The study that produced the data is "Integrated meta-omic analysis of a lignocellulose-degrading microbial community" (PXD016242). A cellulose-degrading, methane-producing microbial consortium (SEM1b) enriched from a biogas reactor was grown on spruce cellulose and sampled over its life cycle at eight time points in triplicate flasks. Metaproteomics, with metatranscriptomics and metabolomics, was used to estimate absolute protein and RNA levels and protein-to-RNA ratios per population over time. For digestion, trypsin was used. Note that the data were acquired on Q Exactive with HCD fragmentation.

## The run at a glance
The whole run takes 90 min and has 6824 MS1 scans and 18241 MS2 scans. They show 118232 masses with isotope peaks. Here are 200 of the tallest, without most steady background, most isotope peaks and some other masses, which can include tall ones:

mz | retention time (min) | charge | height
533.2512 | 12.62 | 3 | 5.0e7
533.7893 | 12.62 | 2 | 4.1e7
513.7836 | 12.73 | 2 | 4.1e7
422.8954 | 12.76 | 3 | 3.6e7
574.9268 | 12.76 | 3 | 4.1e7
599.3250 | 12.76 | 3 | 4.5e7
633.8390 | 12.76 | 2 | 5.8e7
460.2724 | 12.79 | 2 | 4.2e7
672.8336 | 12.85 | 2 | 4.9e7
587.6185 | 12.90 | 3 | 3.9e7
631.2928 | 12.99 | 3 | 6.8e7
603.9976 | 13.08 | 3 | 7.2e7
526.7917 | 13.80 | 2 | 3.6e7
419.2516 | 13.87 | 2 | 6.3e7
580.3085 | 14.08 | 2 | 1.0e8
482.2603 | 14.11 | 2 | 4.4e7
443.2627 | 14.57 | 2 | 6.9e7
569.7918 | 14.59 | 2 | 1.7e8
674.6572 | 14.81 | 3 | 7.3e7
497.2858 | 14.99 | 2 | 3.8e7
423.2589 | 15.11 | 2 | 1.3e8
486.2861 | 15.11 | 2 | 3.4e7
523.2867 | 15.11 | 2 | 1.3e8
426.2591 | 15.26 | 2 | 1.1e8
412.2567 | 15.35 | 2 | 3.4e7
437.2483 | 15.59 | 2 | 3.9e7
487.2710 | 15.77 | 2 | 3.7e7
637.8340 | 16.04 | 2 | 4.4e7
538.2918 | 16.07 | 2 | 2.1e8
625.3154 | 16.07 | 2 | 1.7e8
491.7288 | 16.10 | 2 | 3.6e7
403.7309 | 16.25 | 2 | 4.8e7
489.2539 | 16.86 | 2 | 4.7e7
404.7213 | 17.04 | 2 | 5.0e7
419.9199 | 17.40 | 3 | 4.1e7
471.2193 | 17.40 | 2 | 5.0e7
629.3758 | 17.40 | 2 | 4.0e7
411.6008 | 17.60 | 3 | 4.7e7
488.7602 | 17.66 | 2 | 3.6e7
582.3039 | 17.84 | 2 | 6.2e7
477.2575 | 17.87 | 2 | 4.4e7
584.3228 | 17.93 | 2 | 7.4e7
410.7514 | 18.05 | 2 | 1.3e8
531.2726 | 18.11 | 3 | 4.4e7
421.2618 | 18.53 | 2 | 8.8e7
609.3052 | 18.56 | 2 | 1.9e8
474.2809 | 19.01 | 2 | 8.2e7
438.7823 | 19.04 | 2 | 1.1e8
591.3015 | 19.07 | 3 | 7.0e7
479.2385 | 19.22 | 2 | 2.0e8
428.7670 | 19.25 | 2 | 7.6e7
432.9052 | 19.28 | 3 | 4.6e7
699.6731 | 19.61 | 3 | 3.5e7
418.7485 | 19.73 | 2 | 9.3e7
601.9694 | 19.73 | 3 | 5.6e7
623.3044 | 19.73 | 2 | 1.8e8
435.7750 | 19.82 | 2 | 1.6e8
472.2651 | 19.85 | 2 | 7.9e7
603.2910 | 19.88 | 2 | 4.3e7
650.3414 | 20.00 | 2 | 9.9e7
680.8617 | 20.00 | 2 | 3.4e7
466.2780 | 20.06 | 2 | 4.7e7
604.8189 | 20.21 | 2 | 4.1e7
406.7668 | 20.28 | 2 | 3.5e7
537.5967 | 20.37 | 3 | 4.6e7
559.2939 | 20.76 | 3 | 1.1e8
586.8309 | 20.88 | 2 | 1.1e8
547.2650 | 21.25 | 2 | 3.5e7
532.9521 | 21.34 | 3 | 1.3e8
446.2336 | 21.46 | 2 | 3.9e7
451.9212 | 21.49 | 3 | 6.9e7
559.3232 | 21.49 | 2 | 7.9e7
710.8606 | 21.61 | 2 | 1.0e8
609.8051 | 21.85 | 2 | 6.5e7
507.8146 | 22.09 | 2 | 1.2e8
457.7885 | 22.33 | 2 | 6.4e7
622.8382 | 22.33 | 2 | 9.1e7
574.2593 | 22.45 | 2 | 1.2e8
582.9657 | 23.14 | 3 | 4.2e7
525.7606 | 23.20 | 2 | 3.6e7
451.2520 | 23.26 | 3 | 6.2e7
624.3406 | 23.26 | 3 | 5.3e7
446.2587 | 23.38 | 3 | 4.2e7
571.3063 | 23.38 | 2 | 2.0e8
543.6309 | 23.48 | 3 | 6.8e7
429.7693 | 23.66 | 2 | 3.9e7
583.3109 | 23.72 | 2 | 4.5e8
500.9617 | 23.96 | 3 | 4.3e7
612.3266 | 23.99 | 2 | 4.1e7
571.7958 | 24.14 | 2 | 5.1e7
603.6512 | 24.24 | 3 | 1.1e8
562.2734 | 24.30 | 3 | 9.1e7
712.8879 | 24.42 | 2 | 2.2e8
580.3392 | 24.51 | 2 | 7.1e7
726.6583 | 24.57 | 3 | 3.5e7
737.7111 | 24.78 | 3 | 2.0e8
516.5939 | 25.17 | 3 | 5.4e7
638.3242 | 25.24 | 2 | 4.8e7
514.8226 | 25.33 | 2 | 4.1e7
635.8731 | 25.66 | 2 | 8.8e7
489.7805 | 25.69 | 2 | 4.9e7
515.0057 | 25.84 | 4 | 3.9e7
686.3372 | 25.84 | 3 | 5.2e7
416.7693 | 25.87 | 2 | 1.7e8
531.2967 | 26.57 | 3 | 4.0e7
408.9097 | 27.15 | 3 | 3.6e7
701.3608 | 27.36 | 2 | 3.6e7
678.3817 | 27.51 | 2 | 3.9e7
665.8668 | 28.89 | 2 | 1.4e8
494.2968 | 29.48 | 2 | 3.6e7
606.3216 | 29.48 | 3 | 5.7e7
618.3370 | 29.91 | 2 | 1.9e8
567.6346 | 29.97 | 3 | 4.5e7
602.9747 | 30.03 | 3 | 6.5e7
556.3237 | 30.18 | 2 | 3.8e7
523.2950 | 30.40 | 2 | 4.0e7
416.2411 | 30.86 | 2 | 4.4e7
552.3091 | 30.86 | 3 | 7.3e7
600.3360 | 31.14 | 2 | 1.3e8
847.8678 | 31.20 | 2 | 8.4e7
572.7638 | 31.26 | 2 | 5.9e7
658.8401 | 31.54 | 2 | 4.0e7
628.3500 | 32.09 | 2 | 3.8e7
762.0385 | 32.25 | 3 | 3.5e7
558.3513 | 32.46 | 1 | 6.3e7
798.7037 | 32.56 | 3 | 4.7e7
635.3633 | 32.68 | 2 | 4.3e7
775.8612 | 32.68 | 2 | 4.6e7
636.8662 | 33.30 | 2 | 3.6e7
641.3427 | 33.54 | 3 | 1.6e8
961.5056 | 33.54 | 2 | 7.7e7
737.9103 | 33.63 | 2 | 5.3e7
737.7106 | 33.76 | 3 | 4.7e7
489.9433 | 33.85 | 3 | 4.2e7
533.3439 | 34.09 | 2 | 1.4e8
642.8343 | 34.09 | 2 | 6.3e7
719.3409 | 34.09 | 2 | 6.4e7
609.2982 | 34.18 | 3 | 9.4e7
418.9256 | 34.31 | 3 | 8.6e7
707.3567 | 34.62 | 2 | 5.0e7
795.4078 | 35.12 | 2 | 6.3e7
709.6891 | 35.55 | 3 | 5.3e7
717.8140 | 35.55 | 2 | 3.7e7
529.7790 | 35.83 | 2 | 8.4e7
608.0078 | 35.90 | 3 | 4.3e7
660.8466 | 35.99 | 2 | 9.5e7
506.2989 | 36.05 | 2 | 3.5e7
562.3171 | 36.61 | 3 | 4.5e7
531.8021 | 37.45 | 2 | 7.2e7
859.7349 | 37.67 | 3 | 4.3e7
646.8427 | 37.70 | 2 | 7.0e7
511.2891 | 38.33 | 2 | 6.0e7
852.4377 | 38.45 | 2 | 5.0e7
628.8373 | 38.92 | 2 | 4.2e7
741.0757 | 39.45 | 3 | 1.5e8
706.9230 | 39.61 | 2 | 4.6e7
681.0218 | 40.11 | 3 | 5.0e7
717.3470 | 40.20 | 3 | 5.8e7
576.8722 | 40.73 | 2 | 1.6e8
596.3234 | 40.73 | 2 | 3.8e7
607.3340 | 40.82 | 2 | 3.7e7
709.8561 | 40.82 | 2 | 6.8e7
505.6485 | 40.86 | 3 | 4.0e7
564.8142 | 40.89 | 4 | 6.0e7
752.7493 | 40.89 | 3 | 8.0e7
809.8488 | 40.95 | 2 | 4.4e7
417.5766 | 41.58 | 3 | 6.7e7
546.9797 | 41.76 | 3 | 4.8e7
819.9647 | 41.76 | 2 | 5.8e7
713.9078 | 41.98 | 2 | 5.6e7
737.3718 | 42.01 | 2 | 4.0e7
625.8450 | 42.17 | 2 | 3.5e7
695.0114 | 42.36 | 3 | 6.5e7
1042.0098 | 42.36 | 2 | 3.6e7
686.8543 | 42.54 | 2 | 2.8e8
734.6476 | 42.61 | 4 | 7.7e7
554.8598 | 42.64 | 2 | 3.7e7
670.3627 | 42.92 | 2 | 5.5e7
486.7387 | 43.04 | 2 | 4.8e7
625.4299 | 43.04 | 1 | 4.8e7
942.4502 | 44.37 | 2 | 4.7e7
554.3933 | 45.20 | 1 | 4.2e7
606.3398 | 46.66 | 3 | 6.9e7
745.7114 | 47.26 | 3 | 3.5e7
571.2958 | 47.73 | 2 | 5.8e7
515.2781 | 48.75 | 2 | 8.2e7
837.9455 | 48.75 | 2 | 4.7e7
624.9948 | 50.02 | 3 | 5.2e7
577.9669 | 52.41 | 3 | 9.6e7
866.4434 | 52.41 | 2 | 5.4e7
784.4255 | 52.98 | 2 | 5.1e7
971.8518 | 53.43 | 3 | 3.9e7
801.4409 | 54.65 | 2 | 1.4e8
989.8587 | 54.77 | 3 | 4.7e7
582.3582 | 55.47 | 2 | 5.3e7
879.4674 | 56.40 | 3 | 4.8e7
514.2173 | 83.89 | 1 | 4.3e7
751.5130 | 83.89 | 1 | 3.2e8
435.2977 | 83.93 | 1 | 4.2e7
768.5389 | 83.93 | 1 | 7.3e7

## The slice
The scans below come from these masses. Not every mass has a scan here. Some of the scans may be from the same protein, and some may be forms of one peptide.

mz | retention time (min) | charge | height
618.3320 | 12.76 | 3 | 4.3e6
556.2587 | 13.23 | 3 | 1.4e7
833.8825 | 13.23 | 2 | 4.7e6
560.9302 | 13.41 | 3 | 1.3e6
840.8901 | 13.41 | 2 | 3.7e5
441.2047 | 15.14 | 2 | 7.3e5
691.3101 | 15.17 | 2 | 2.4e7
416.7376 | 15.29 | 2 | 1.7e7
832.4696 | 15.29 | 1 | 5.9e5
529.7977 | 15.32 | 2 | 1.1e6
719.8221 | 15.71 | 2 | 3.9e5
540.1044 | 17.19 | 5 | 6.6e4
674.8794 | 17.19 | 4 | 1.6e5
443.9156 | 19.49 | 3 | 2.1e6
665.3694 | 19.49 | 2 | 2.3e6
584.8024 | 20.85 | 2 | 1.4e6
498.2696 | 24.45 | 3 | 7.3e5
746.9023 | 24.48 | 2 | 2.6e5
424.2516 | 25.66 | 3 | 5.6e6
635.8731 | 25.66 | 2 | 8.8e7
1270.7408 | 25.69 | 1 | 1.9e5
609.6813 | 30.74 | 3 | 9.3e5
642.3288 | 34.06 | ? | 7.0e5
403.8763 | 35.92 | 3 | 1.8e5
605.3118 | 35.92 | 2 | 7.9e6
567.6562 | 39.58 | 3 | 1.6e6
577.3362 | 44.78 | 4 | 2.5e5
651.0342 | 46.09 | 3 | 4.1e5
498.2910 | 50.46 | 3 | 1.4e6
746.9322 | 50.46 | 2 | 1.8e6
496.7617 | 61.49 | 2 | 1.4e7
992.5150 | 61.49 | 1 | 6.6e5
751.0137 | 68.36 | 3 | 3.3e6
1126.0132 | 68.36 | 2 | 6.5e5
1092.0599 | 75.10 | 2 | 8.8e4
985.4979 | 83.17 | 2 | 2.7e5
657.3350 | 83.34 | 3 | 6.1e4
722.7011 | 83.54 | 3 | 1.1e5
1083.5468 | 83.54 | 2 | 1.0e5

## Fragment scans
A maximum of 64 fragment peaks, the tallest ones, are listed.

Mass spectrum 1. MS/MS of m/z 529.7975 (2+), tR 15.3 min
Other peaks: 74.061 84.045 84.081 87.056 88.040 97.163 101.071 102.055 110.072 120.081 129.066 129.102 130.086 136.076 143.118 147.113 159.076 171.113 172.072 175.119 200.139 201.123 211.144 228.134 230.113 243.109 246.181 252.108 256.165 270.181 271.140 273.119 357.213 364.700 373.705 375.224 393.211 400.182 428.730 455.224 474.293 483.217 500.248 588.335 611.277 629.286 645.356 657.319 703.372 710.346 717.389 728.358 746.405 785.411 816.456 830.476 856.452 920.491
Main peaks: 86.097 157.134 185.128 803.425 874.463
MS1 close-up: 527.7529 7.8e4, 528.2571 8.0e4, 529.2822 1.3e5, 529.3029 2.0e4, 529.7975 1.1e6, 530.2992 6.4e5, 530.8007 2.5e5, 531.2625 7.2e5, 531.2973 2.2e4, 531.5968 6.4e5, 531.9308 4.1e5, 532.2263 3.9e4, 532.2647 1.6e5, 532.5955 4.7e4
Candidate: ALAGTGNVEVK
Estimated probability: 0.99
Identified fragments: 74.06 imm T, 84.05 imm E-H2O, 84.08 imm K-NH3, 86.10 imm L/I, 87.06 imm N, 101.07 int(AG-CO), 102.06 imm E, 129.07 int(AG), 129.10 y1-H2O, 130.09 y1-NH3, 147.11 y1, 157.13 a2, 159.08 int(GT), 172.07 int(GN), 185.13 b2, 230.11 int(AGT), 246.18 y2, 256.17 b3, 271.14 int(GNV), 273.12 int(TGN), 357.21 y3-H2O, 364.70 y7-H2O^2, 373.71 y7^2, 375.22 y3, 393.21 y8-H2O^2, 400.18 int(GNVE), 428.73 y9-H2O^2, 474.29 y4, 588.34 y5, 645.36 y6, 746.41 y7, 785.41 y8-H2O, 803.43 y8, 856.45 y9-H2O, 874.46 y9

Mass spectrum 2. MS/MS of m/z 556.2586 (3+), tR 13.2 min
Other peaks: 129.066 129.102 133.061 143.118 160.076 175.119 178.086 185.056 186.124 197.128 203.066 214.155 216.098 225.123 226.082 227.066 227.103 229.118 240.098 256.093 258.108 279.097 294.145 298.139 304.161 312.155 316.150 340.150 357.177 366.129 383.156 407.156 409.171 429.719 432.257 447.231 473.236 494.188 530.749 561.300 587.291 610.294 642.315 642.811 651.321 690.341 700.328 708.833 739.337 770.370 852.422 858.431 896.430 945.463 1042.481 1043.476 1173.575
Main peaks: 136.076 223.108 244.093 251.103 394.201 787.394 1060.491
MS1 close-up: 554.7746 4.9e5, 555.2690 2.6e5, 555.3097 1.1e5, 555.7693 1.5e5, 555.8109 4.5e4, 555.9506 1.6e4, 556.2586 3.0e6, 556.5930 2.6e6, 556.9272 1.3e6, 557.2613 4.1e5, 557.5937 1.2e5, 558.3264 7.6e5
Candidate: SYDQIDSAPEEKER
Estimated probability: 0.99
Identified fragments: 136.08 imm Y, 175.12 y1, 185.06 int(DS-H2O), 203.07 int(DS), 216.10 int(DQ-CO), 223.11 a2, 227.10 int(PE), 229.12 int(ID), 244.09 int(DQ), 251.10 b2, 279.10 int(YD), 298.14 int(APE), 304.16 y2, 316.15 int(IDS), 357.18 int(DQI), 366.13 b3, 394.20 y6^2, 407.16 int(YDQ), 429.72 y7^2, 432.26 y3, 473.24 y8^2, 494.19 b4, 530.75 y9^2, 561.30 y4, 587.29 y10^2, 642.32 y11-H2O^2, 642.81 y11-NH3^2, 651.32 y11^2, 690.34 y5, 708.83 y12^2, 770.37 y6-NH3, 787.39 y6, 858.43 y7, 945.46 y8, 1042.48 y9-H2O, 1043.48 y9-H2O M+1, 1060.49 y9, 1173.58 y10

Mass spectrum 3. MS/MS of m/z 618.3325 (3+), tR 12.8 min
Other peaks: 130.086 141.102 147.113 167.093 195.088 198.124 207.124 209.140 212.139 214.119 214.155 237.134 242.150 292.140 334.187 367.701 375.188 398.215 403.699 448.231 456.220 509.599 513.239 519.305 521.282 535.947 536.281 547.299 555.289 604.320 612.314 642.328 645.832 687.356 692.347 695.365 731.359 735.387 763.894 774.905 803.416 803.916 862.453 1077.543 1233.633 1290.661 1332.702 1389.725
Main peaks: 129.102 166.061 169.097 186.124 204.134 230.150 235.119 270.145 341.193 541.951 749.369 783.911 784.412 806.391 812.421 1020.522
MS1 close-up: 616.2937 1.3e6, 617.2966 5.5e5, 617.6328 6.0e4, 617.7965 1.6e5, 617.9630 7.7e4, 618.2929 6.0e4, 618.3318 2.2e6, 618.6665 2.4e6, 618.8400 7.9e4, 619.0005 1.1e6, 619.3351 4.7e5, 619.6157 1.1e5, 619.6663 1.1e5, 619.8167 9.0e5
Candidate: no confident match

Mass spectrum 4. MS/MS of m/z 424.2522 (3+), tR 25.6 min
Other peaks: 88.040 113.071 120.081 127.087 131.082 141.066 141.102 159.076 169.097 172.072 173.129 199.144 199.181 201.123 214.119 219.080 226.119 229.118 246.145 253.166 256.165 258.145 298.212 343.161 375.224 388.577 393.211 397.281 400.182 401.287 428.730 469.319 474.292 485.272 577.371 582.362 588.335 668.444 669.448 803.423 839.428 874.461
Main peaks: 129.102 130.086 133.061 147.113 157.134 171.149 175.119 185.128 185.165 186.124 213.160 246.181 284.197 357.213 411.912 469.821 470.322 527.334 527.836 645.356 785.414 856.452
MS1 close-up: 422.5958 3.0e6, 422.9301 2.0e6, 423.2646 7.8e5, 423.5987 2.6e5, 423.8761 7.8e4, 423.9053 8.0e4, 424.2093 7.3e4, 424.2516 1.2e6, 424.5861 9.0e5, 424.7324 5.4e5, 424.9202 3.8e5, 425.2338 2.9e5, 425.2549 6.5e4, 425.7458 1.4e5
Against scan 1, this peptide measures about 212.15 Da heavier. The peaks in common include that scan's y1, y2, y3, y4, y5, y6, y8 and y9. Moved by the same mass: that scan's b2 to 397.28 (b4 here).
Candidate: VLALAGTGNVEVK
Estimated probability: 0.99
Identified fragments: 129.10 y1-H2O, 130.09 y1-NH3, 147.11 y1, 185.17 a2, 213.16 b2, 246.18 y2, 256.17 int(ALA), 284.20 b3, 298.21 int(LAL), 343.16 int(NVE), 357.21 y3-H2O, 375.22 y3, 393.21 y8-H2O^2, 397.28 b4, 400.18 int(GNVE), 428.73 y9-H2O^2, 474.29 y4, 485.27 y10-H2O^2, 588.34 y5, 645.36 y6, 785.41 y8-H2O, 803.42 y8, 856.45 y9-H2O, 874.46 y9

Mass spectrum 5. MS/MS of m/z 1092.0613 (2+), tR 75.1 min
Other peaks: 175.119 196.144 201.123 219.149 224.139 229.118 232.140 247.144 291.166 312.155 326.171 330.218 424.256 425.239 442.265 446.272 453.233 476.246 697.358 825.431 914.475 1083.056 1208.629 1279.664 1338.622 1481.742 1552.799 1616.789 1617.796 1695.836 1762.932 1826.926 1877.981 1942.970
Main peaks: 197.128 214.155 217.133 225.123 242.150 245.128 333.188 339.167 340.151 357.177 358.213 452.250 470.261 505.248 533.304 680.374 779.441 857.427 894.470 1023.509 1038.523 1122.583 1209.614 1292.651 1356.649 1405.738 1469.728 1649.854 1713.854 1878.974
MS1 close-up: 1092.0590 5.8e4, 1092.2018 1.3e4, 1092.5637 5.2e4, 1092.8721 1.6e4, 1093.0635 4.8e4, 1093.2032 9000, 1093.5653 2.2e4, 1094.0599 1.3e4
Candidate: QIDLPFLM(+15.99)SVEDVFSITGR
Estimated probability: 0.99
Identified fragments: 175.12 y1, 201.12 int(SI), 214.16 a2, 217.13 int(PF-CO), 219.15 int(VF-CO), 224.14 b2-H2O, 225.12 b2-NH3, 229.12 int(ID), 232.14 y2, 242.15 b2, 245.13 int(PF), 247.14 int(VF), 326.17 int(DLP), 333.19 y3, 339.17 b3-H2O, 340.15 b3-NH3, 357.18 b3, 358.21 int(LPF), 442.27 a4, 446.27 y4, 452.25 b4-H2O, 453.23 b4-NH3, 470.26 b4, 505.25 int(PFLM(+15.99)), 533.30 y5, 680.37 y6, 697.36 b6-NH3, 779.44 y7, 825.43 y15-CH4SO^2, 857.43 y15^2, 894.47 y8, 1023.51 y9, 1083.06 parent-H2O^2, 1122.58 y10, 1209.61 y11, 1292.65 y12-CH4SO, 1356.65 y12, 1405.74 y13-CH4SO, 1469.73 y13, 1552.80 y14-CH4SO, 1616.79 y14, 1649.85 y15-CH4SO, 1695.84 y15-H2O, 1713.85 y15, 1762.93 y16-CH4SO, 1826.93 y16

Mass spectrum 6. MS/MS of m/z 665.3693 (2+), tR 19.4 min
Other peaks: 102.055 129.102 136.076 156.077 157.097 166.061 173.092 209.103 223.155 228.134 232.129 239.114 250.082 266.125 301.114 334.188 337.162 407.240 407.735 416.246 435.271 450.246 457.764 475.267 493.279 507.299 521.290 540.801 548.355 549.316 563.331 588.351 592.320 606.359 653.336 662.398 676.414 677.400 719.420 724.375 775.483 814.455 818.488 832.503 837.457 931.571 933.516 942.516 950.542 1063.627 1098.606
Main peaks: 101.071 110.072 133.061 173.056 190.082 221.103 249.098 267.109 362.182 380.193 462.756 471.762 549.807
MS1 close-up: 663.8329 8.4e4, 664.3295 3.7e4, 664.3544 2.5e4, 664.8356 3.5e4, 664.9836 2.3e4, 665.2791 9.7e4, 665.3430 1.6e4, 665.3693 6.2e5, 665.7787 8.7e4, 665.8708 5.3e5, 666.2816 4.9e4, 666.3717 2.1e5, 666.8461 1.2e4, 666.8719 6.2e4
Candidate: EHILLAHQVGVN
Estimated probability: 0.99
Identified fragments: 101.07 imm Q, 102.06 a1, 110.07 imm H, 129.10 int(VG-CO), 133.06 y1, 157.10 int(VG), 209.10 int(AH), 228.13 int(QV), 232.13 y2, 239.11 a2, 249.10 b2-H2O, 266.13 int(HQ), 267.11 b2, 337.16 int(AHQ), 362.18 b3-H2O, 380.19 b3, 407.74 b7^2, 435.27 int(LLAH), 450.25 int(LAHQ), 462.76 b8-H2O^2, 471.76 b8^2, 475.27 b4-H2O, 493.28 b4, 521.29 b9^2, 540.80 b10-H2O^2, 549.81 b10^2, 588.35 b5-H2O, 606.36 b5, 653.34 y6, 677.40 b6, 724.38 y7, 814.46 b7, 837.46 y8, 933.52 y9-NH3, 942.52 b8, 950.54 y9, 1063.63 y10, 1098.61 b10

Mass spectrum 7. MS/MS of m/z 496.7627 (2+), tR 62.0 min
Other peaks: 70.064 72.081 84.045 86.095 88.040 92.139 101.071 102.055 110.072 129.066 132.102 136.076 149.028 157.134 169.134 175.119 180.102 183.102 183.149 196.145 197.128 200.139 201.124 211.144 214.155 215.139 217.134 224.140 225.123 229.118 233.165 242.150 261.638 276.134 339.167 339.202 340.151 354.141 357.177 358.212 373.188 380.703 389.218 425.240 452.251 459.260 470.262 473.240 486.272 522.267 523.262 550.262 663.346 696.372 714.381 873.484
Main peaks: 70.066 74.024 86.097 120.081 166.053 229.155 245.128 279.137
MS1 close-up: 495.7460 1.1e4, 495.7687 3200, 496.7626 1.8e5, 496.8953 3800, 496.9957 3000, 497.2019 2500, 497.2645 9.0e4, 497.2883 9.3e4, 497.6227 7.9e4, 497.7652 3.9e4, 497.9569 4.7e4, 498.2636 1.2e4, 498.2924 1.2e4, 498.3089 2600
Relative to scan 5, this peptide measures about 1190.60 Da lighter. Recurring here: scan 5's b2, b3 and b4. Moved by the same mass: scan 5's y12 to 166.05 (y1 here), y13 to 279.14 (y2 here), y15 to 523.26 (y4 here).
Candidate: QIDLPFLM(+15.99)
Estimated probability: 0.99
Identified fragments: 70.07 imm P, 84.05 imm Q-NH3, 86.10 imm L/I, 88.04 imm D, 101.07 a1, 102.06 y1-CH4SO, 120.08 imm F, 166.05 y1, 183.15 int(LP-CO), 201.12 int(ID-CO), 211.14 int(LP), 214.16 a2, 215.14 y2-CH4SO, 217.13 int(PF-CO), 224.14 b2-H2O, 225.12 b2-NH3, 229.12 int(ID), 242.15 b2, 245.13 int(PF), 279.14 y2, 339.17 b3-H2O, 340.15 b3-NH3, 357.18 b3, 358.21 int(LPF), 452.25 b4-H2O, 459.26 y4-CH4SO, 470.26 b4, 473.24 int(DLPF), 523.26 y4, 696.37 b6-H2O, 714.38 b6

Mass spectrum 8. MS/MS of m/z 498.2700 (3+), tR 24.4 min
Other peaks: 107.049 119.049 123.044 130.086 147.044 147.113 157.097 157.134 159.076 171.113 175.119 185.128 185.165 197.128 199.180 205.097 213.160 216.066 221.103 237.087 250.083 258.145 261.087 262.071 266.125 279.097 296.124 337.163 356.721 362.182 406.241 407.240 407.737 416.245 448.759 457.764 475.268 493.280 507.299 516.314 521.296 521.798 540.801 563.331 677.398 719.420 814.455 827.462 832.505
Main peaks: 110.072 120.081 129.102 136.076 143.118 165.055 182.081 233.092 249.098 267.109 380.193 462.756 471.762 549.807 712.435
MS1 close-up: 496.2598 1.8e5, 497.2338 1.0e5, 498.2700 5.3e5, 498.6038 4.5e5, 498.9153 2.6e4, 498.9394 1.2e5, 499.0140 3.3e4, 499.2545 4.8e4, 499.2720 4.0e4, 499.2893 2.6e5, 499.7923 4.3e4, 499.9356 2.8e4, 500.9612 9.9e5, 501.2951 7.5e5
Against scan 6, this peptide measures about 163.06 Da heavier. The peaks in common include scan 6's b3, b4, b6, b7, b7^2, b8^2, b9^2 and b10^2. Moved by the same mass: scan 6's y1 to 296.12 (y2 here).
Candidate: EHILLAHQVGVNY
Estimated probability: 0.99
Identified fragments: 110.07 imm H, 129.10 int(VG-CO), 136.08 imm Y, 157.10 int(VG), 157.13 int(LA-CO), 182.08 y1, 185.13 int(LA), 249.10 b2-H2O, 266.13 int(HQ), 267.11 b2, 279.10 y2-NH3, 296.12 y2, 337.16 int(AHQ), 362.18 b3-H2O, 380.19 b3, 407.74 b7^2, 462.76 b8-H2O^2, 471.76 b8^2, 475.27 b4-H2O, 493.28 b4, 521.30 b9^2, 521.80 b9^2 M+1, 540.80 b10-H2O^2, 549.81 b10^2, 677.40 b6, 814.46 b7

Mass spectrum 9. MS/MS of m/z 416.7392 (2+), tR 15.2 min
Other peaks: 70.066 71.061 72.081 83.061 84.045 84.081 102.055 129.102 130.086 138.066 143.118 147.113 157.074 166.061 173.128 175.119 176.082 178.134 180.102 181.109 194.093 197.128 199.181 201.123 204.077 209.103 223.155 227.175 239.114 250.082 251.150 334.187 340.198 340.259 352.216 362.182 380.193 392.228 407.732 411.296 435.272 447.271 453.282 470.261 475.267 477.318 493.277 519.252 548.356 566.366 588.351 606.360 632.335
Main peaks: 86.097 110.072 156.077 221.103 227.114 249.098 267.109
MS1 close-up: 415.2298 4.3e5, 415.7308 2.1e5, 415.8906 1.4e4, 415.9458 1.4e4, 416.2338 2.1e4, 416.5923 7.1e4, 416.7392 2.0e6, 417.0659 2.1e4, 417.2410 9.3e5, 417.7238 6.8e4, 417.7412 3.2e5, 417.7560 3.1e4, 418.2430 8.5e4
Compared with scan 6, the neutral mass is about 497.26 Da lighter. Shared peaks include that scan's b2, b3, b4 and b5. Moved by the same mass: scan 6's y6 to 156.08 (y1 here), y7 to 227.11 (y2 here), y8 to 340.20 (y3 here), y9 to 453.28 (y4 here), y10 to 566.37 (y5 here).
Candidate: EHILLAH
Estimated probability: 0.99
Identified fragments: 84.05 imm E-H2O, 86.10 imm L/I, 102.06 a1, 110.07 imm H, 138.07 y1-H2O, 156.08 y1, 199.18 int(IL-CO), 209.10 y2-H2O, 223.16 int(HI-CO), 227.11 y2, 227.18 int(IL), 239.11 a2, 249.10 b2-H2O, 251.15 int(HI), 267.11 b2, 340.20 y3, 340.26 int(ILL), 352.22 y6^2, 362.18 b3-H2O, 380.19 b3, 407.73 parent-H2O^2, 411.30 int(ILLA), 435.27 y4-H2O, 453.28 y4, 475.27 b4-H2O, 477.32 int(HILL), 493.28 b4, 566.37 y5, 588.35 b5-H2O, 606.36 b5

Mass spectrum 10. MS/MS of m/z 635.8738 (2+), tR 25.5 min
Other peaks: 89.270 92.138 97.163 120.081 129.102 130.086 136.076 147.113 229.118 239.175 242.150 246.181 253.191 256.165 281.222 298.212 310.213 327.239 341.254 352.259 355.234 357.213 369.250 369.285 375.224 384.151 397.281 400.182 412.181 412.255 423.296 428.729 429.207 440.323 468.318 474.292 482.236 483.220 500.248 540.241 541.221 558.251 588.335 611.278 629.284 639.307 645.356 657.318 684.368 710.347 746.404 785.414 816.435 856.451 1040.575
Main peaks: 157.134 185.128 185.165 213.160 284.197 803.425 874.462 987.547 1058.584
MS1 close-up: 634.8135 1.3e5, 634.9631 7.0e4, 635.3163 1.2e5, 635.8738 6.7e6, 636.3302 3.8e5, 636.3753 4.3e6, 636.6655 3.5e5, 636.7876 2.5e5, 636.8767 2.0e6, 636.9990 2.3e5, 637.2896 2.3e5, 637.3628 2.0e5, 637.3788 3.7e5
Same neutral mass as scan 4, in a different charge state and at about the same time. The peaks in common include scan 4's y1, y2, y3, y4, y5, y6, y8 and y9.
Candidate: VLALAGTGNVEVK
Estimated probability: 0.99
Identified fragments: 129.10 y1-H2O, 130.09 y1-NH3, 147.11 y1, 157.13 int(LA-CO), 185.13 int(LA), 185.17 a2, 213.16 b2, 229.12 int(VE), 242.15 int(LAG), 246.18 y2, 256.17 int(ALA), 284.20 b3, 298.21 int(LAL), 357.21 y3-H2O, 369.25 int(LALA), 369.29 a4, 375.22 y3, 397.28 b4, 400.18 int(GNVE), 428.73 y9-H2O^2, 440.32 a5, 468.32 b5, 474.29 y4, 588.34 y5, 645.36 y6, 746.40 y7, 785.41 y8-H2O, 803.43 y8, 856.45 y9-H2O, 874.46 y9, 987.55 y10, 1040.58 y11-H2O, 1058.58 y11

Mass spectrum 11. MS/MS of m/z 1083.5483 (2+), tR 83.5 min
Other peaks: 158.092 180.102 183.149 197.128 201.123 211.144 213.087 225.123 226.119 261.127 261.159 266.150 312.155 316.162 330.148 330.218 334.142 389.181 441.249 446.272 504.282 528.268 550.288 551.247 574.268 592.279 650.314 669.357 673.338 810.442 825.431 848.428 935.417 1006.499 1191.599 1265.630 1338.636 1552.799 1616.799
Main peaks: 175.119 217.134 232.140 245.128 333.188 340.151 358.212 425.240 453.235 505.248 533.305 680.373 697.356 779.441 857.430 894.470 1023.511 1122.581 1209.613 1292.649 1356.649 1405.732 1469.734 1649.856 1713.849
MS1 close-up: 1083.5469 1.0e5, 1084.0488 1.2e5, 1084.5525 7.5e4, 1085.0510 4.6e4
Relative to scan 5, this peptide measures about 17.03 Da lighter. Recurring here: that scan's y9, y10, y11, y12, y13, y14, y15 and y15^2. Shifted by that mass: scan 5's b2 to 225.12, b3 to 340.15, b4 to 453.24.
Candidate: (-17.03)-QIDLPFLM(+15.99)SVEDVFSITGR
Estimated probability: 0.99
Identified fragments: 158.09 y1-NH3, 175.12 y1, 183.15 int(LP-CO), 197.13 a2, 201.12 int(SI), 211.14 int(LP), 217.13 int(PF-CO), 225.12 b2, 232.14 y2, 245.13 int(PF), 261.13 int(LM(+15.99)), 261.16 int(FL), 312.16 a3, 316.16 y3-NH3, 333.19 y3, 334.14 int(M(+15.99)SV), 340.15 b3, 358.21 int(LPF), 425.24 a4, 446.27 y4, 453.24 b4, 505.25 int(PFLM(+15.99)), 533.31 y5, 550.29 b5, 592.28 int(PFLM(+15.99)S), 669.36 a6, 680.37 y6, 697.36 b6, 779.44 y7, 810.44 b7, 825.43 y15-CH4SO^2, 848.43 y15-H2O^2, 857.43 y15^2, 894.47 y8, 1023.51 y9, 1122.58 y10, 1191.60 y11-H2O, 1209.61 y11, 1292.65 y12-CH4SO, 1338.64 y12-H2O, 1356.65 y12, 1405.73 y13-CH4SO, 1469.73 y13, 1552.80 y14-CH4SO, 1616.80 y14, 1649.86 y15-CH4SO, 1713.85 y15

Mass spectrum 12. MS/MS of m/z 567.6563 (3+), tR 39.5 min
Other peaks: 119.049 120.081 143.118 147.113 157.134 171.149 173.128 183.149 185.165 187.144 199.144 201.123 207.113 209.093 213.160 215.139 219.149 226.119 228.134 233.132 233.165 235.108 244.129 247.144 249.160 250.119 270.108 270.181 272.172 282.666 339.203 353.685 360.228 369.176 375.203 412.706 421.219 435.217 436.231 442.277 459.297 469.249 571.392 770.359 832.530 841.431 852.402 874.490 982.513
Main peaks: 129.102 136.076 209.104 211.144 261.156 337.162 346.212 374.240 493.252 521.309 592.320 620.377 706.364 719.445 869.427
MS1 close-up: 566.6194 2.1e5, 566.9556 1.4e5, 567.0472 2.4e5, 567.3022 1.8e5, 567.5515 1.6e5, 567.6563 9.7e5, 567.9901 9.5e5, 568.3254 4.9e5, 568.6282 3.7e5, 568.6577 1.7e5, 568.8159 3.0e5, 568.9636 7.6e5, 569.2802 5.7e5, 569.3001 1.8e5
Candidate: AHQVGVNYIVVFLNK
Estimated probability: 0.99
Identified fragments: 120.08 imm F, 129.10 y1-H2O, 136.08 imm Y, 147.11 y1, 171.15 int(VV-CO), 185.17 int(IV-CO), 199.14 int(VV), 209.10 b2, 213.16 int(IV), 219.15 int(VF-CO), 228.13 int(QV), 244.13 y2-NH3, 247.14 int(VF), 261.16 y2, 337.16 b3, 346.21 int(VVF), 353.69 b7^2, 360.23 y6^2, 374.24 y3, 375.20 int(FLN), 435.22 b8^2, 436.23 b4, 459.30 int(IVVF), 493.25 b5, 521.31 y4, 592.32 b6, 620.38 y5, 706.36 b7, 719.45 y6, 832.53 y7, 841.43 a8, 852.40 b8-NH3, 869.43 b8, 982.51 b9

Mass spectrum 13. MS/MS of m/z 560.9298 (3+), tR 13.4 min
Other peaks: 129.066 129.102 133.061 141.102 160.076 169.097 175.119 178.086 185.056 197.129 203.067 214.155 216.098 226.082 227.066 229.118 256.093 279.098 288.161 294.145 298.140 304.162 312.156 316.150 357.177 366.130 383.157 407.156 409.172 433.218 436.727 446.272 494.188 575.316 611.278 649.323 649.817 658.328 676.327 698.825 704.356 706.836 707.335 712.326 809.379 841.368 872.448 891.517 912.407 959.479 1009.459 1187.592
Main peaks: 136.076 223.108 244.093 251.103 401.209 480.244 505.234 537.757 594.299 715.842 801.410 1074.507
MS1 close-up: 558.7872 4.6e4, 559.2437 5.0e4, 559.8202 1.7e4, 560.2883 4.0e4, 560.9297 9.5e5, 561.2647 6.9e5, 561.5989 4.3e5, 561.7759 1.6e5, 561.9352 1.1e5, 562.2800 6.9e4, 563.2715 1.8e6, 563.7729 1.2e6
Against scan 2, this peptide measures about 14.01 Da heavier. The peaks in common include scan 2's b2, b3, b4, y1 and y2. Moved by the same mass, divided by the ion's charge: scan 2's y3 to 446.27, y4 to 575.32, y5 to 704.36, y6 to 801.41, y6^2 to 401.21.
Candidate: SYDQIDSAPEEK(+14.02)ER
Estimated probability: 0.65
Other contenders: SYDQIDSAPEEKE(+14.02)R (0.15); SYDQIDSAPEE(+14.02)KER (0.10)
The fragments leave the site open.
Identified fragments under the best match: 136.08 imm Y, 141.10 int(AP-CO), 169.10 int(AP), 175.12 y1, 185.06 int(DS-H2O), 203.07 int(DS), 216.10 int(DQ-CO), 223.11 a2, 229.12 int(ID), 244.09 int(DQ), 251.10 b2, 279.10 int(YD), 288.16 y4^2, 298.14 int(APE), 304.16 y2, 316.15 int(IDS), 357.18 int(DQI), 366.13 b3, 401.21 y6^2, 407.16 int(YDQ), 436.73 y7^2, 446.27 y3, 480.24 y8^2, 494.19 b4, 537.76 y9^2, 575.32 y4, 594.30 y10^2, 649.32 y11-H2O^2, 649.82 y11-NH3^2, 658.33 y11^2, 704.36 y5, 706.84 y12-H2O^2, 707.34 y12-NH3^2, 715.84 y12^2, 801.41 y6, 872.45 y7, 959.48 y8, 1074.51 y9, 1187.59 y10

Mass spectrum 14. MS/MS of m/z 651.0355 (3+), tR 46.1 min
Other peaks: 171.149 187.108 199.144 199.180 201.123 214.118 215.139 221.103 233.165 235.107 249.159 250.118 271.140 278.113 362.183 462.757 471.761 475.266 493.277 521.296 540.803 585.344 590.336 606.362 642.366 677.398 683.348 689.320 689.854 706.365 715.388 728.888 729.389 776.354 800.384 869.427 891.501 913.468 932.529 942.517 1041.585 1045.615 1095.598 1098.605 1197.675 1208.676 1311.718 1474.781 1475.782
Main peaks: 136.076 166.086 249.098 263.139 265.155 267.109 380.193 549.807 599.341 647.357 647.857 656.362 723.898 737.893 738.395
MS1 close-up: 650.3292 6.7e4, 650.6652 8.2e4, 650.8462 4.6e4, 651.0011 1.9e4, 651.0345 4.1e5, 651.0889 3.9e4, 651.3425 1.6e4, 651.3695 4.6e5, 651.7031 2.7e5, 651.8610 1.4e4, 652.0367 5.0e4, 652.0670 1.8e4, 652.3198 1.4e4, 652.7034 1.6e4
Relative to scan 8, the neutral mass is about 458.30 Da heavier. Shared peaks include scan 8's b2, b3, b4, b6, b8^2, b9^2 and b10^2.
Candidate: EHILLAHQVGVNYIVVF
Estimated probability: 0.99
Identified fragments: 136.08 imm Y, 166.09 y1, 171.15 int(VV-CO), 199.14 int(VV), 214.12 int(VN), 249.10 b2-H2O, 250.12 int(NY-CO), 265.16 y2, 267.11 b2, 271.14 int(GVN), 278.11 int(NY), 362.18 b3-H2O, 380.19 b3, 462.76 b8-H2O^2, 471.76 b8^2, 475.27 b4-H2O, 493.28 b4, 521.30 b9^2, 540.80 b10-H2O^2, 549.81 b10^2, 590.34 b11-H2O^2, 599.34 b11^2, 606.36 b5, 647.36 b12-H2O^2, 647.86 b12-H2O^2 M+1, 656.36 b12^2, 677.40 b6, 728.89 b13-H2O^2, 737.89 b13^2, 738.40 b13^2 M+1, 942.52 b8, 1041.59 b9, 1098.61 b10, 1197.68 b11, 1311.72 b12, 1474.78 b13, 1475.78 b13 M+1

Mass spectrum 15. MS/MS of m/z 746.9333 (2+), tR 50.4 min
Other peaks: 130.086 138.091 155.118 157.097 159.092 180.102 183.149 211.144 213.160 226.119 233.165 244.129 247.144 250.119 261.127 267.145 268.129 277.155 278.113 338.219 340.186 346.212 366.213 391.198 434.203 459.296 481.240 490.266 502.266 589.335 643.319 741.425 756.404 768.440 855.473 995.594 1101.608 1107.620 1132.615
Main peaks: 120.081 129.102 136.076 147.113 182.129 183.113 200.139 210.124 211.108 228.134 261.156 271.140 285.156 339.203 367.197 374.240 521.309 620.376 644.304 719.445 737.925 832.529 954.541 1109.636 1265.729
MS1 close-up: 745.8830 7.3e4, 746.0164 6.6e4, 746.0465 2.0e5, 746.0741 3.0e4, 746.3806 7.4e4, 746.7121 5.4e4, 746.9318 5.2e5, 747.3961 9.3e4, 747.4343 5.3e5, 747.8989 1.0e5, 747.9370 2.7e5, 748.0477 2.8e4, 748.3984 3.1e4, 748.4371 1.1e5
Against scan 12, this peptide measures about 208.10 Da lighter. The peaks in common include scan 12's y1, y2, y3, y4, y5, y6 and y7. Moved by the same mass: scan 12's b4 to 228.13 (b2 here), b5 to 285.16 (b3 here).
Candidate: QVGVNYIVVFLNK
Estimated probability: 0.99
Identified fragments: 120.08 imm F, 129.10 y1-H2O, 130.09 y1-NH3, 136.08 imm Y, 147.11 y1, 157.10 int(VG), 200.14 a2, 210.12 b2-H2O, 211.11 b2-NH3, 213.16 int(IV), 228.13 b2, 244.13 y2-NH3, 247.14 int(VF), 250.12 int(NY-CO), 261.16 y2, 267.15 b3-H2O, 268.13 b3-NH3, 271.14 int(GVN), 277.16 int(YI), 278.11 int(NY), 285.16 b3, 346.21 int(VVF), 366.21 b4-H2O, 367.20 b4-NH3, 374.24 y3, 391.20 int(NYI), 434.20 int(GVNY), 459.30 int(IVVF), 481.24 b5-NH3, 490.27 int(VNYI), 521.31 y4, 620.38 y5, 643.32 b6-H2O, 644.30 b6-NH3, 719.45 y6, 737.93 parent-H2O^2, 756.40 b7-H2O, 832.53 y7, 855.47 b8-H2O, 954.54 b9-H2O, 995.59 y8, 1101.61 b10-H2O, 1109.64 y9, 1265.73 y11

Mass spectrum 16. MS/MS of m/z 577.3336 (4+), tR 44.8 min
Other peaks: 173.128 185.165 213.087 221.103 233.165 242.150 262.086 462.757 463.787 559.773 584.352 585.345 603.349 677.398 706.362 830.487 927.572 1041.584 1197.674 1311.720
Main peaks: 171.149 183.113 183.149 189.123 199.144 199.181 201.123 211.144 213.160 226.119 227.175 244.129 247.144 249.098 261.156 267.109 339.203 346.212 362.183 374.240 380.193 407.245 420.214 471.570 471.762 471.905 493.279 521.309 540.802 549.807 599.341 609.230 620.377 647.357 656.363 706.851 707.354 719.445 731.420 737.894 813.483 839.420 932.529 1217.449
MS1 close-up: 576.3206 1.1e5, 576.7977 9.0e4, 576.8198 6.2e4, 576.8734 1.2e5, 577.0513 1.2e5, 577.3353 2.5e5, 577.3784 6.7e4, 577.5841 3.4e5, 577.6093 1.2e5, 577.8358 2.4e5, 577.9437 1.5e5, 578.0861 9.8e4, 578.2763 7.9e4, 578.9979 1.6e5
Compared with scan 14, this peptide measures about 355.22 Da heavier. Recurring here: that scan's b8^2, b9, b10^2, b11, b11^2, b12, b12^2 and b13^2. Moved by the same mass: scan 14's y1 to 521.31 (y4 here), y2 to 620.38 (y5 here).
Candidate: EHILLAHQVGVNYIVVFLNK
Estimated probability: 0.99
Identified fragments: 171.15 int(VV-CO), 185.17 int(IV-CO), 199.14 int(VV), 199.18 int(IL-CO), 213.16 int(IV), 227.18 int(IL), 244.13 y2-NH3, 247.14 b4^2, 249.10 b2-H2O, 261.16 y2, 267.11 b2, 339.20 b6^2, 346.21 int(VVF), 362.18 b3-H2O, 374.24 y3, 380.19 b3, 462.76 b8-H2O^2, 471.76 b8^2, 493.28 b4, 521.31 y4, 540.80 b10-H2O^2, 549.81 b10^2, 599.34 b11^2, 603.35 y5-NH3, 620.38 y5, 647.36 b12-H2O^2, 656.36 b12^2, 677.40 b6, 719.45 y6, 737.89 b13^2, 1041.58 b9, 1197.67 b11, 1311.72 b12

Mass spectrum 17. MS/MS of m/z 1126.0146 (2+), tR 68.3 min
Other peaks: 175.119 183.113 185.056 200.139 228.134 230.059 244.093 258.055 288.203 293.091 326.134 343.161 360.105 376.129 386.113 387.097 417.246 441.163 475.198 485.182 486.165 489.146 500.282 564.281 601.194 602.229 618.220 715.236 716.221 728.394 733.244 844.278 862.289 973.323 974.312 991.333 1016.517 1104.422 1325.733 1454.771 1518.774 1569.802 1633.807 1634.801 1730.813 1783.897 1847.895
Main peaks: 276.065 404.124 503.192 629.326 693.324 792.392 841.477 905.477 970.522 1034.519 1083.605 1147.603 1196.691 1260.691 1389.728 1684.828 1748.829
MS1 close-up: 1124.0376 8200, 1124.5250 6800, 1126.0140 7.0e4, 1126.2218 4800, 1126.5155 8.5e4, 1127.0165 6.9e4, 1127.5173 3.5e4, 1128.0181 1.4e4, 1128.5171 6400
Candidate: C(+57.02)DQVDDEELIELVEM(+15.99)E(+14.02)VR
Estimated probability: 0.85
Identified fragments: 175.12 y1, 200.14 int(QV-CO), 228.13 int(QV), 244.09 int(DQ), 258.06 b2-H2O, 276.07 b2, 343.16 int(DQV), 360.11 int(DDE), 376.13 a3, 386.11 b3-H2O, 387.10 b3-NH3, 404.12 b3, 417.25 y3, 475.20 a4, 485.18 b4-H2O, 486.17 b4-NH3, 489.15 int(DDEE), 500.28 y4-CH4SO, 503.19 b4, 564.28 y4, 601.19 b5-NH3, 618.22 b5, 629.33 y5-CH4SO, 693.32 y5, 715.24 b6-H2O, 716.22 b6-NH3, 728.39 y6-CH4SO, 733.24 b6, 792.39 y6, 841.48 y7-CH4SO, 844.28 b7-H2O, 862.29 b7, 905.48 y7, 970.52 y8-CH4SO, 973.32 b8-H2O, 974.31 b8-NH3, 991.33 b8, 1016.52 y8-H2O, 1034.52 y8, 1083.61 y9-CH4SO, 1104.42 b9, 1147.60 y9, 1196.69 y10-CH4SO, 1260.69 y10, 1325.73 y11-CH4SO, 1389.73 y11, 1454.77 y12-CH4SO, 1518.77 y12, 1569.80 y13-CH4SO, 1633.81 y13, 1634.80 y13 M+1, 1684.83 y14-CH4SO, 1730.81 y14-H2O, 1748.83 y14, 1783.90 y15-CH4SO, 1847.90 y15

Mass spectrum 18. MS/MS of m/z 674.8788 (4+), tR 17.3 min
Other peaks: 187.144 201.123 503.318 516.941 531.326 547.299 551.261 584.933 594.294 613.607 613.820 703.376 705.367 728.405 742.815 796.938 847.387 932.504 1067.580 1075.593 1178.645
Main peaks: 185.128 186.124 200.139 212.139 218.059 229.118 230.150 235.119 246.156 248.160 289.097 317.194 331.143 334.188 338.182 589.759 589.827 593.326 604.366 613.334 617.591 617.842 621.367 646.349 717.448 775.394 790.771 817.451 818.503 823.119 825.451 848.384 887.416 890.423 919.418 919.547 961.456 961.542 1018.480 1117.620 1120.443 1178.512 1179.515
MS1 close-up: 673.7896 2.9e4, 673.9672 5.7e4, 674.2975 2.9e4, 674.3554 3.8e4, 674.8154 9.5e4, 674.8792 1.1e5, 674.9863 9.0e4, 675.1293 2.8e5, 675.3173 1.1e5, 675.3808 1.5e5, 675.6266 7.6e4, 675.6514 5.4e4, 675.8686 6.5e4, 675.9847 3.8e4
Candidate: TKPHVNVGTIGHVDHGKTTLTAAITK
Estimated probability: 0.99
Identified fragments: 212.14 b2-H2O, 230.15 b2, 248.16 y2, 334.19 int(PHV), 503.32 y5, 547.30 int(PHVNV), 593.33 b17^3, 604.37 y6, 617.59 y24^4, 617.84 y24^4 M+1, 621.37 y12^2, 717.45 y7, 728.41 y14^2, 790.77 y23^3, 796.94 y15^2, 818.50 y8, 823.12 y24^3, 825.45 y16^2, 919.55 y9, 932.50 y18^2, 1067.58 y21^2

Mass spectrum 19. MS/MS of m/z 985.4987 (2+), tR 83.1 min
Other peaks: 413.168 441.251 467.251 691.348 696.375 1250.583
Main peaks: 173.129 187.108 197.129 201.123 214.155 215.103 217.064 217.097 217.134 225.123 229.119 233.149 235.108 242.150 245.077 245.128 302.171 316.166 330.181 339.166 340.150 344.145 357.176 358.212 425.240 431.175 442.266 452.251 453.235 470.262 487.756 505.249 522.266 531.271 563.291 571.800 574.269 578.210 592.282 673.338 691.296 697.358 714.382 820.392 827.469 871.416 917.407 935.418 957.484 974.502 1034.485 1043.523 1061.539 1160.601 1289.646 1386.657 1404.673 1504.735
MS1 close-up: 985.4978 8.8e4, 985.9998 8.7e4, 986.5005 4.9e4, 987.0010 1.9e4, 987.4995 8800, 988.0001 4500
Relative to scan 5, this peptide measures about 213.13 Da lighter. The peaks in common include that scan's b2, b3 and b4. Moved by the same mass: scan 5's y4 to 233.15 (y2 here), y6 to 467.25 (y4 here).
Candidate: QIDLPFLM(+15.99)SVEDVFSIT
Estimated probability: 0.99
Identified fragments: 214.16 a2, 225.12 b2-NH3, 233.15 y2, 242.15 b2, 302.17 y3-H2O, 339.17 b3-H2O, 340.15 b3-NH3, 344.15 int(VED), 357.18 b3, 358.21 int(LPF), 431.18 int(SVED), 442.27 a4, 452.25 b4-H2O, 453.24 b4-NH3, 467.25 y4, 470.26 b4, 505.25 int(PFLM(+15.99)), 592.28 int(PFLM(+15.99)S), 691.35 int(PFLM(+15.99)SV), 696.38 b6-H2O, 697.36 b6-NH3, 714.38 b6, 827.47 b7, 957.48 b8-NH3, 974.50 b8, 1043.52 b9-H2O, 1061.54 b9, 1160.60 b10, 1289.65 b11, 1386.66 b12-H2O, 1404.67 b12

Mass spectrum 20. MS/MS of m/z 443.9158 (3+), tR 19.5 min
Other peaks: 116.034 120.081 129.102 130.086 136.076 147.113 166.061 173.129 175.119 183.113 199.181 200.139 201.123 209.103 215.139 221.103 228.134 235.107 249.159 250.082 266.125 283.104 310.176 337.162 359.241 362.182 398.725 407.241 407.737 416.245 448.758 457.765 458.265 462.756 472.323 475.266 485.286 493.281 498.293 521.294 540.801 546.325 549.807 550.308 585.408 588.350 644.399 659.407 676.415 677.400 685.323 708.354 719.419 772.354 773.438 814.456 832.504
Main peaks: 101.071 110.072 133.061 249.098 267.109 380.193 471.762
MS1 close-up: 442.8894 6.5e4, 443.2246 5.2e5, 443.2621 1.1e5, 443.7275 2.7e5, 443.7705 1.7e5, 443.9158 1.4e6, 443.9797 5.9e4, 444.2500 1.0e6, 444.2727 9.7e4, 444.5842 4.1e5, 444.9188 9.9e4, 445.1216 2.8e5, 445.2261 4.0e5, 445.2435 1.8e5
Same neutral mass as scan 6, at another charge and at about the same time. Shared peaks include scan 6's b4, b6, b7, b7^2, b8^2, b9^2, b10^2 and y1.
Candidate: EHILLAHQVGVN
Estimated probability: 0.99
Identified fragments: 101.07 imm Q, 110.07 imm H, 116.03 y1-NH3, 133.06 y1, 200.14 int(QV-CO), 209.10 int(AH), 228.13 int(QV), 249.10 b2-H2O, 266.13 int(HQ), 267.11 b2, 337.16 int(AHQ), 362.18 b3-H2O, 380.19 b3, 398.73 b7-H2O^2, 407.74 b7^2, 462.76 b8-H2O^2, 471.76 b8^2, 475.27 b4-H2O, 493.28 b4, 521.29 b9^2, 540.80 b10-H2O^2, 549.81 b10^2, 550.31 b10^2 M+1, 588.35 b5-H2O, 677.40 b6, 814.46 b7

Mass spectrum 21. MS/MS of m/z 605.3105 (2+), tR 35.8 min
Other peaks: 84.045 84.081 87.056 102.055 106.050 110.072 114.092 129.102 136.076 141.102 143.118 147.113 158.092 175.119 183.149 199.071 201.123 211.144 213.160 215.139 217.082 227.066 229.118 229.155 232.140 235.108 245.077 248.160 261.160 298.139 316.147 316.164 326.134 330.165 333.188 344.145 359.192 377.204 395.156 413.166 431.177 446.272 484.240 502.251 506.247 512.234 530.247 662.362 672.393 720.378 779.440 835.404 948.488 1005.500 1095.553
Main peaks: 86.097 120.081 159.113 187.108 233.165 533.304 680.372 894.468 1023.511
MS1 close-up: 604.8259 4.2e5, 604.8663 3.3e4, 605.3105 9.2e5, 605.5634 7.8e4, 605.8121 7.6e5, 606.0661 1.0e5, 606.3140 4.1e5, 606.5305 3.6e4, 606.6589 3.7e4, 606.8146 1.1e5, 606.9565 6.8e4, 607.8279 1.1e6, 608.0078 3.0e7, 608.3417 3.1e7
Compared with scan 5, the neutral mass is about 973.50 Da lighter. The peaks in common include scan 5's y2, y3, y4, y5, y6, y7, y8 and y9.
Candidate: SVEDVFSITGR
Estimated probability: 0.99
Identified fragments: 84.05 imm E-H2O, 86.10 imm L/I, 102.06 imm E, 120.08 imm F, 158.09 y1-NH3, 159.11 a2, 175.12 y1, 187.11 b2, 201.12 int(SI), 215.14 int(IT), 217.08 int(ED-CO), 227.07 int(ED-H2O), 229.12 int(VE), 232.14 y2, 235.11 int(FS), 245.08 int(ED), 298.14 b3-H2O, 316.15 b3, 316.16 y3-NH3, 326.13 int(VED-H2O), 333.19 y3, 344.15 int(VED), 359.19 int(SITG), 413.17 b4-H2O, 431.18 b4, 446.27 y4, 502.25 a5, 512.23 b5-H2O, 530.25 b5, 533.30 y5, 662.36 y6-H2O, 680.37 y6, 779.44 y7, 894.47 y8, 1005.50 y9-H2O, 1023.51 y9

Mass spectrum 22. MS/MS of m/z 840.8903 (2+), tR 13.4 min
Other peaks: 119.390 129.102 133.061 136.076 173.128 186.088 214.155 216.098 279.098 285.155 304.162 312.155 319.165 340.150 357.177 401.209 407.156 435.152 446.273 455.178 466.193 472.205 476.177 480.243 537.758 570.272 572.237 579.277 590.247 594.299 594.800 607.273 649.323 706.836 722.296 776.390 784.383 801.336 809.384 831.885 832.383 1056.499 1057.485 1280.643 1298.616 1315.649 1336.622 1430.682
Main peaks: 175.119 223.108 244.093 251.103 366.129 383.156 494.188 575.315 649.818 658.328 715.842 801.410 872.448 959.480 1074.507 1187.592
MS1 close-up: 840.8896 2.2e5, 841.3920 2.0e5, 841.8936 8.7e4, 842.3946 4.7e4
Relative to scan 2, the neutral mass is about 14.01 Da heavier. Recurring here: scan 2's b2, b3, b4, y1 and y2. Moved by the same mass: that scan's y3 to 446.27, y4 to 575.32, y6 to 801.41, y7 to 872.45, y8 to 959.48.
Candidate: SYDQIDSAPEEK(+14.02)ER
Estimated probability: 0.70
Other contenders: SYDQIDSAPEEKE(+14.02)R (0.15); SYDQIDSAPEE(+14.02)KER (0.05)
The fragments leave the site open.
Identified fragments under the best match: 136.08 imm Y, 175.12 y1, 216.10 int(DQ-CO), 223.11 a2, 244.09 int(DQ), 251.10 b2, 279.10 int(YD), 304.16 y2, 357.18 int(DQI), 366.13 b3, 407.16 int(YDQ), 446.27 y3, 466.19 a4, 472.21 int(DQID), 476.18 b4-H2O, 480.24 y8^2, 494.19 b4, 537.76 y9^2, 575.32 y4, 579.28 a5, 590.25 b5-NH3, 594.30 y10^2, 594.80 y10^2 M+1, 607.27 b5, 649.32 y11-H2O^2, 649.82 y11-NH3^2, 658.33 y11^2, 706.84 y12-H2O^2, 715.84 y12^2, 722.30 b6, 784.38 y6-NH3, 801.41 y6, 831.89 parent-H2O^2, 832.38 parent-NH3^2, 872.45 y7, 959.48 y8, 1056.50 y9-H2O, 1057.49 y9-NH3, 1074.51 y9, 1187.59 y10, 1298.62 y11-NH3, 1315.65 y11, 1430.68 y12

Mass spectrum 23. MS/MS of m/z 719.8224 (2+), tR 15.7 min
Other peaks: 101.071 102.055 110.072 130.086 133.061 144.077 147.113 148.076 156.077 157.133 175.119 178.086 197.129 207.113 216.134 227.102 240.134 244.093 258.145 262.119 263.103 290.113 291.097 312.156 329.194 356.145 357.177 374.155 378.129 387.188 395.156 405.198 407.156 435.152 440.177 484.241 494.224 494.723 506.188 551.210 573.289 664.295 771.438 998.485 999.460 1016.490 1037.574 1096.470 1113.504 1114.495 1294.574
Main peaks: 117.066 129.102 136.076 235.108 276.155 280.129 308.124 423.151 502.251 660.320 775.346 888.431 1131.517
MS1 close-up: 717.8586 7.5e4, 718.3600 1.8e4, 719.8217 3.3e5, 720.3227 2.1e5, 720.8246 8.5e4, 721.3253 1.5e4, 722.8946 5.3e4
Candidate: (+57.02)-SYDQIDSAPEEK
Estimated probability: 0.85
Identified fragments: 101.07 imm Q, 102.06 imm E, 117.07 a1, 129.10 y1-H2O, 130.09 y1-NH3, 136.08 imm Y, 147.11 y1, 227.10 int(PE), 244.09 int(DQ), 258.15 y2-H2O, 276.16 y2, 280.13 a2, 290.11 b2-H2O, 308.12 b2, 356.15 int(PEE), 357.18 int(DQI), 387.19 y3-H2O, 395.16 a3, 405.20 y3, 407.16 int(YDQ), 423.15 b3, 484.24 y4-H2O, 502.25 y4, 551.21 b4, 573.29 y5, 660.32 y6, 664.30 b5, 775.35 y7, 888.43 y8, 998.49 y9-H2O, 999.46 y9-NH3, 1016.49 y9, 1113.50 y10-H2O, 1114.50 y10-NH3, 1131.52 y10, 1294.57 y11

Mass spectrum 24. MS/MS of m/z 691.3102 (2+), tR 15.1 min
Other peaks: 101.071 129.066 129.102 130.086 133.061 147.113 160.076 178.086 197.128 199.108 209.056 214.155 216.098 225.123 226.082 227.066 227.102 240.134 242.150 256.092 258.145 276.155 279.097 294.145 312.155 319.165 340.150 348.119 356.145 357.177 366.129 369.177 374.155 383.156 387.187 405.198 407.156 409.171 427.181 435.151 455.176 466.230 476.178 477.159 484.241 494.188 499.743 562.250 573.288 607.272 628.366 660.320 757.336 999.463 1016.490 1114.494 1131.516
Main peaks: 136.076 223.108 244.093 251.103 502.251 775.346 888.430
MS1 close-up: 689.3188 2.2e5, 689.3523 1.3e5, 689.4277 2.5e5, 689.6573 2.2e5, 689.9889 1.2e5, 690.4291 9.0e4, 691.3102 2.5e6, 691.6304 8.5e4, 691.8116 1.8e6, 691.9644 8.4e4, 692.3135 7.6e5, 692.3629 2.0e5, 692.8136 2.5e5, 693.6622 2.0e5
Against scan 23, the neutral mass is about 57.02 Da lighter. Recurring here: that scan's y3, y4, y5, y6, y7, y8, y9 and y10. Shifted by that mass: scan 23's b2 to 251.10, b3 to 366.13, b4 to 494.19, b5 to 607.27.
Candidate: SYDQIDSAPEEK
Estimated probability: 0.99
Identified fragments: 101.07 imm Q, 129.10 y1-H2O, 130.09 y1-NH3, 136.08 imm Y, 147.11 y1, 199.11 int(PE-CO), 214.16 int(QI-CO), 216.10 int(DQ-CO), 223.11 a2, 227.10 int(PE), 242.15 int(QI), 244.09 int(DQ), 251.10 b2, 258.15 y2-H2O, 276.16 y2, 279.10 int(YD), 348.12 b3-H2O, 356.15 int(PEE), 357.18 int(DQI), 366.13 b3, 387.19 y3-H2O, 405.20 y3, 407.16 int(YDQ), 427.18 int(APEE), 476.18 b4-H2O, 477.16 b4-NH3, 484.24 y4-H2O, 494.19 b4, 499.74 y9-H2O^2, 502.25 y4, 573.29 y5, 607.27 b5, 660.32 y6, 757.34 y7-H2O, 775.35 y7, 888.43 y8, 999.46 y9-NH3, 1016.49 y9, 1114.49 y10-NH3, 1131.52 y10

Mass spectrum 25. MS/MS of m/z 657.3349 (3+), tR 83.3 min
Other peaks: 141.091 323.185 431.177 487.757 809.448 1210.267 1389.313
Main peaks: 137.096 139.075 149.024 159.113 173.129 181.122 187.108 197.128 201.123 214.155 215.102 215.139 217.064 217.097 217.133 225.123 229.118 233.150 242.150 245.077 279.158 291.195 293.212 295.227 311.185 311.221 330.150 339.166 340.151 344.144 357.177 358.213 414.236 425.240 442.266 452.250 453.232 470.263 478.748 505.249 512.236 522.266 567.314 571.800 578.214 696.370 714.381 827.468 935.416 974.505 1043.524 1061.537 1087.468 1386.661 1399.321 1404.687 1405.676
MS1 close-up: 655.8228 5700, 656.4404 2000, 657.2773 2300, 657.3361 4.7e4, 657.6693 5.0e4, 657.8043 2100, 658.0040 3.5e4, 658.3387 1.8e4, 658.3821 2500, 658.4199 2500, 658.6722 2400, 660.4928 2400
The same neutral mass as scan 19, in a different charge state and at about the same time. The peaks in common include scan 19's b3, b4, b6, b7, b8, b9, b12 and y2.
Candidate: QIDLPFLM(+15.99)SVEDVFSIT
Estimated probability: 0.99
Identified fragments: 214.16 a2, 215.14 y2-H2O, 225.12 b2-NH3, 233.15 y2, 242.15 b2, 339.17 b3-H2O, 340.15 b3-NH3, 344.14 int(VED), 357.18 b3, 358.21 int(LPF), 431.18 int(SVED), 442.27 a4, 452.25 b4-H2O, 453.23 b4-NH3, 470.26 b4, 505.25 int(PFLM(+15.99)), 567.31 b5, 696.37 b6-H2O, 714.38 b6, 809.45 b7-H2O, 827.47 b7, 974.51 b8, 1043.52 b9-H2O, 1061.54 b9, 1386.66 b12-H2O, 1404.69 b12

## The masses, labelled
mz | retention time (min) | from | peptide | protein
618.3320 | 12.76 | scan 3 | unassigned | -
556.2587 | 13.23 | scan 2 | SYDQIDSAPEEKER | tuf
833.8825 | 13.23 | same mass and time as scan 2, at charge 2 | SYDQIDSAPEEKER | tuf
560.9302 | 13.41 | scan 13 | SYDQIDSAPEEK(+14.02)ER (site uncertain) | tuf
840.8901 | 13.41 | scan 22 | SYDQIDSAPEEK(+14.02)ER (site uncertain) | tuf
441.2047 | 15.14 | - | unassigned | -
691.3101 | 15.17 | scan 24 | SYDQIDSAPEEK | tuf
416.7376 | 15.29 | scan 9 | EHILLAH | tuf
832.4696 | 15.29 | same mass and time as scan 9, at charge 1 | EHILLAH | tuf
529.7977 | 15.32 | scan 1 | ALAGTGNVEVK | tuf
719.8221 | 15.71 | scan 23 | (+57.02)-SYDQIDSAPEEK | tuf
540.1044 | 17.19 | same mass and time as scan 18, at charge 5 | TKPHVNVGTIGHVDHGKTTLTAAITK | tuf
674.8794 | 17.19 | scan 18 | TKPHVNVGTIGHVDHGKTTLTAAITK | tuf
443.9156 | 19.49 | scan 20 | EHILLAHQVGVN | tuf
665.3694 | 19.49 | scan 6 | EHILLAHQVGVN | tuf
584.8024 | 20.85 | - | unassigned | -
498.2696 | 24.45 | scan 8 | EHILLAHQVGVNY | tuf
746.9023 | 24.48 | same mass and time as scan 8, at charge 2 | EHILLAHQVGVNY | tuf
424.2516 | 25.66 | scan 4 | VLALAGTGNVEVK | tuf
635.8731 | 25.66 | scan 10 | VLALAGTGNVEVK | tuf
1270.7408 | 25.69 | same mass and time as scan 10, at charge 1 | VLALAGTGNVEVK | tuf
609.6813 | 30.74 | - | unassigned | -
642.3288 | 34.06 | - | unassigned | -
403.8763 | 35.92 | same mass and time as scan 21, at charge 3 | SVEDVFSITGR | tuf
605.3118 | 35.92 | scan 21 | SVEDVFSITGR | tuf
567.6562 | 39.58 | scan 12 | AHQVGVNYIVVFLNK | tuf
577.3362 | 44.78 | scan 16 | EHILLAHQVGVNYIVVFLNK | tuf
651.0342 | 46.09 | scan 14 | EHILLAHQVGVNYIVVF | tuf
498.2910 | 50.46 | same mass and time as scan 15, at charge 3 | QVGVNYIVVFLNK | tuf
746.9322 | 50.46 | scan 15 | QVGVNYIVVFLNK | tuf
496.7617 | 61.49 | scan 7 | QIDLPFLM(+15.99) | tuf
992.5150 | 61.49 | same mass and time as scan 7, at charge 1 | QIDLPFLM(+15.99) | tuf
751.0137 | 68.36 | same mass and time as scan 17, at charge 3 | C(+57.02)DQVDDEELIELVEM(+15.99)E(+14.02)VR | tuf
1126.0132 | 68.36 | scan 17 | C(+57.02)DQVDDEELIELVEM(+15.99)E(+14.02)VR | tuf
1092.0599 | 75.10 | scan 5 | QIDLPFLM(+15.99)SVEDVFSITGR | tuf
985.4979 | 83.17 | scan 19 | QIDLPFLM(+15.99)SVEDVFSIT | tuf
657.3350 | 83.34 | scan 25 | QIDLPFLM(+15.99)SVEDVFSIT | tuf
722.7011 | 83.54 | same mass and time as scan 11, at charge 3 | (-17.03)-QIDLPFLM(+15.99)SVEDVFSITGR | tuf
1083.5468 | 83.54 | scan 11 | (-17.03)-QIDLPFLM(+15.99)SVEDVFSITGR | tuf

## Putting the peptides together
- Scans 1, 2, 4, 5, 6, 7, 8, 9, 10, 11, 12, 13, 14, 15, 16, 17, 18, 19, 20, 21, 22, 23, 24 and 25: 17 peptides of Elongation factor Tu (tuf, L7VVM9, Thermoclostridium stercorarium). These scans cover residues 9-61, 120-157 and 213-231 of its 402 residues.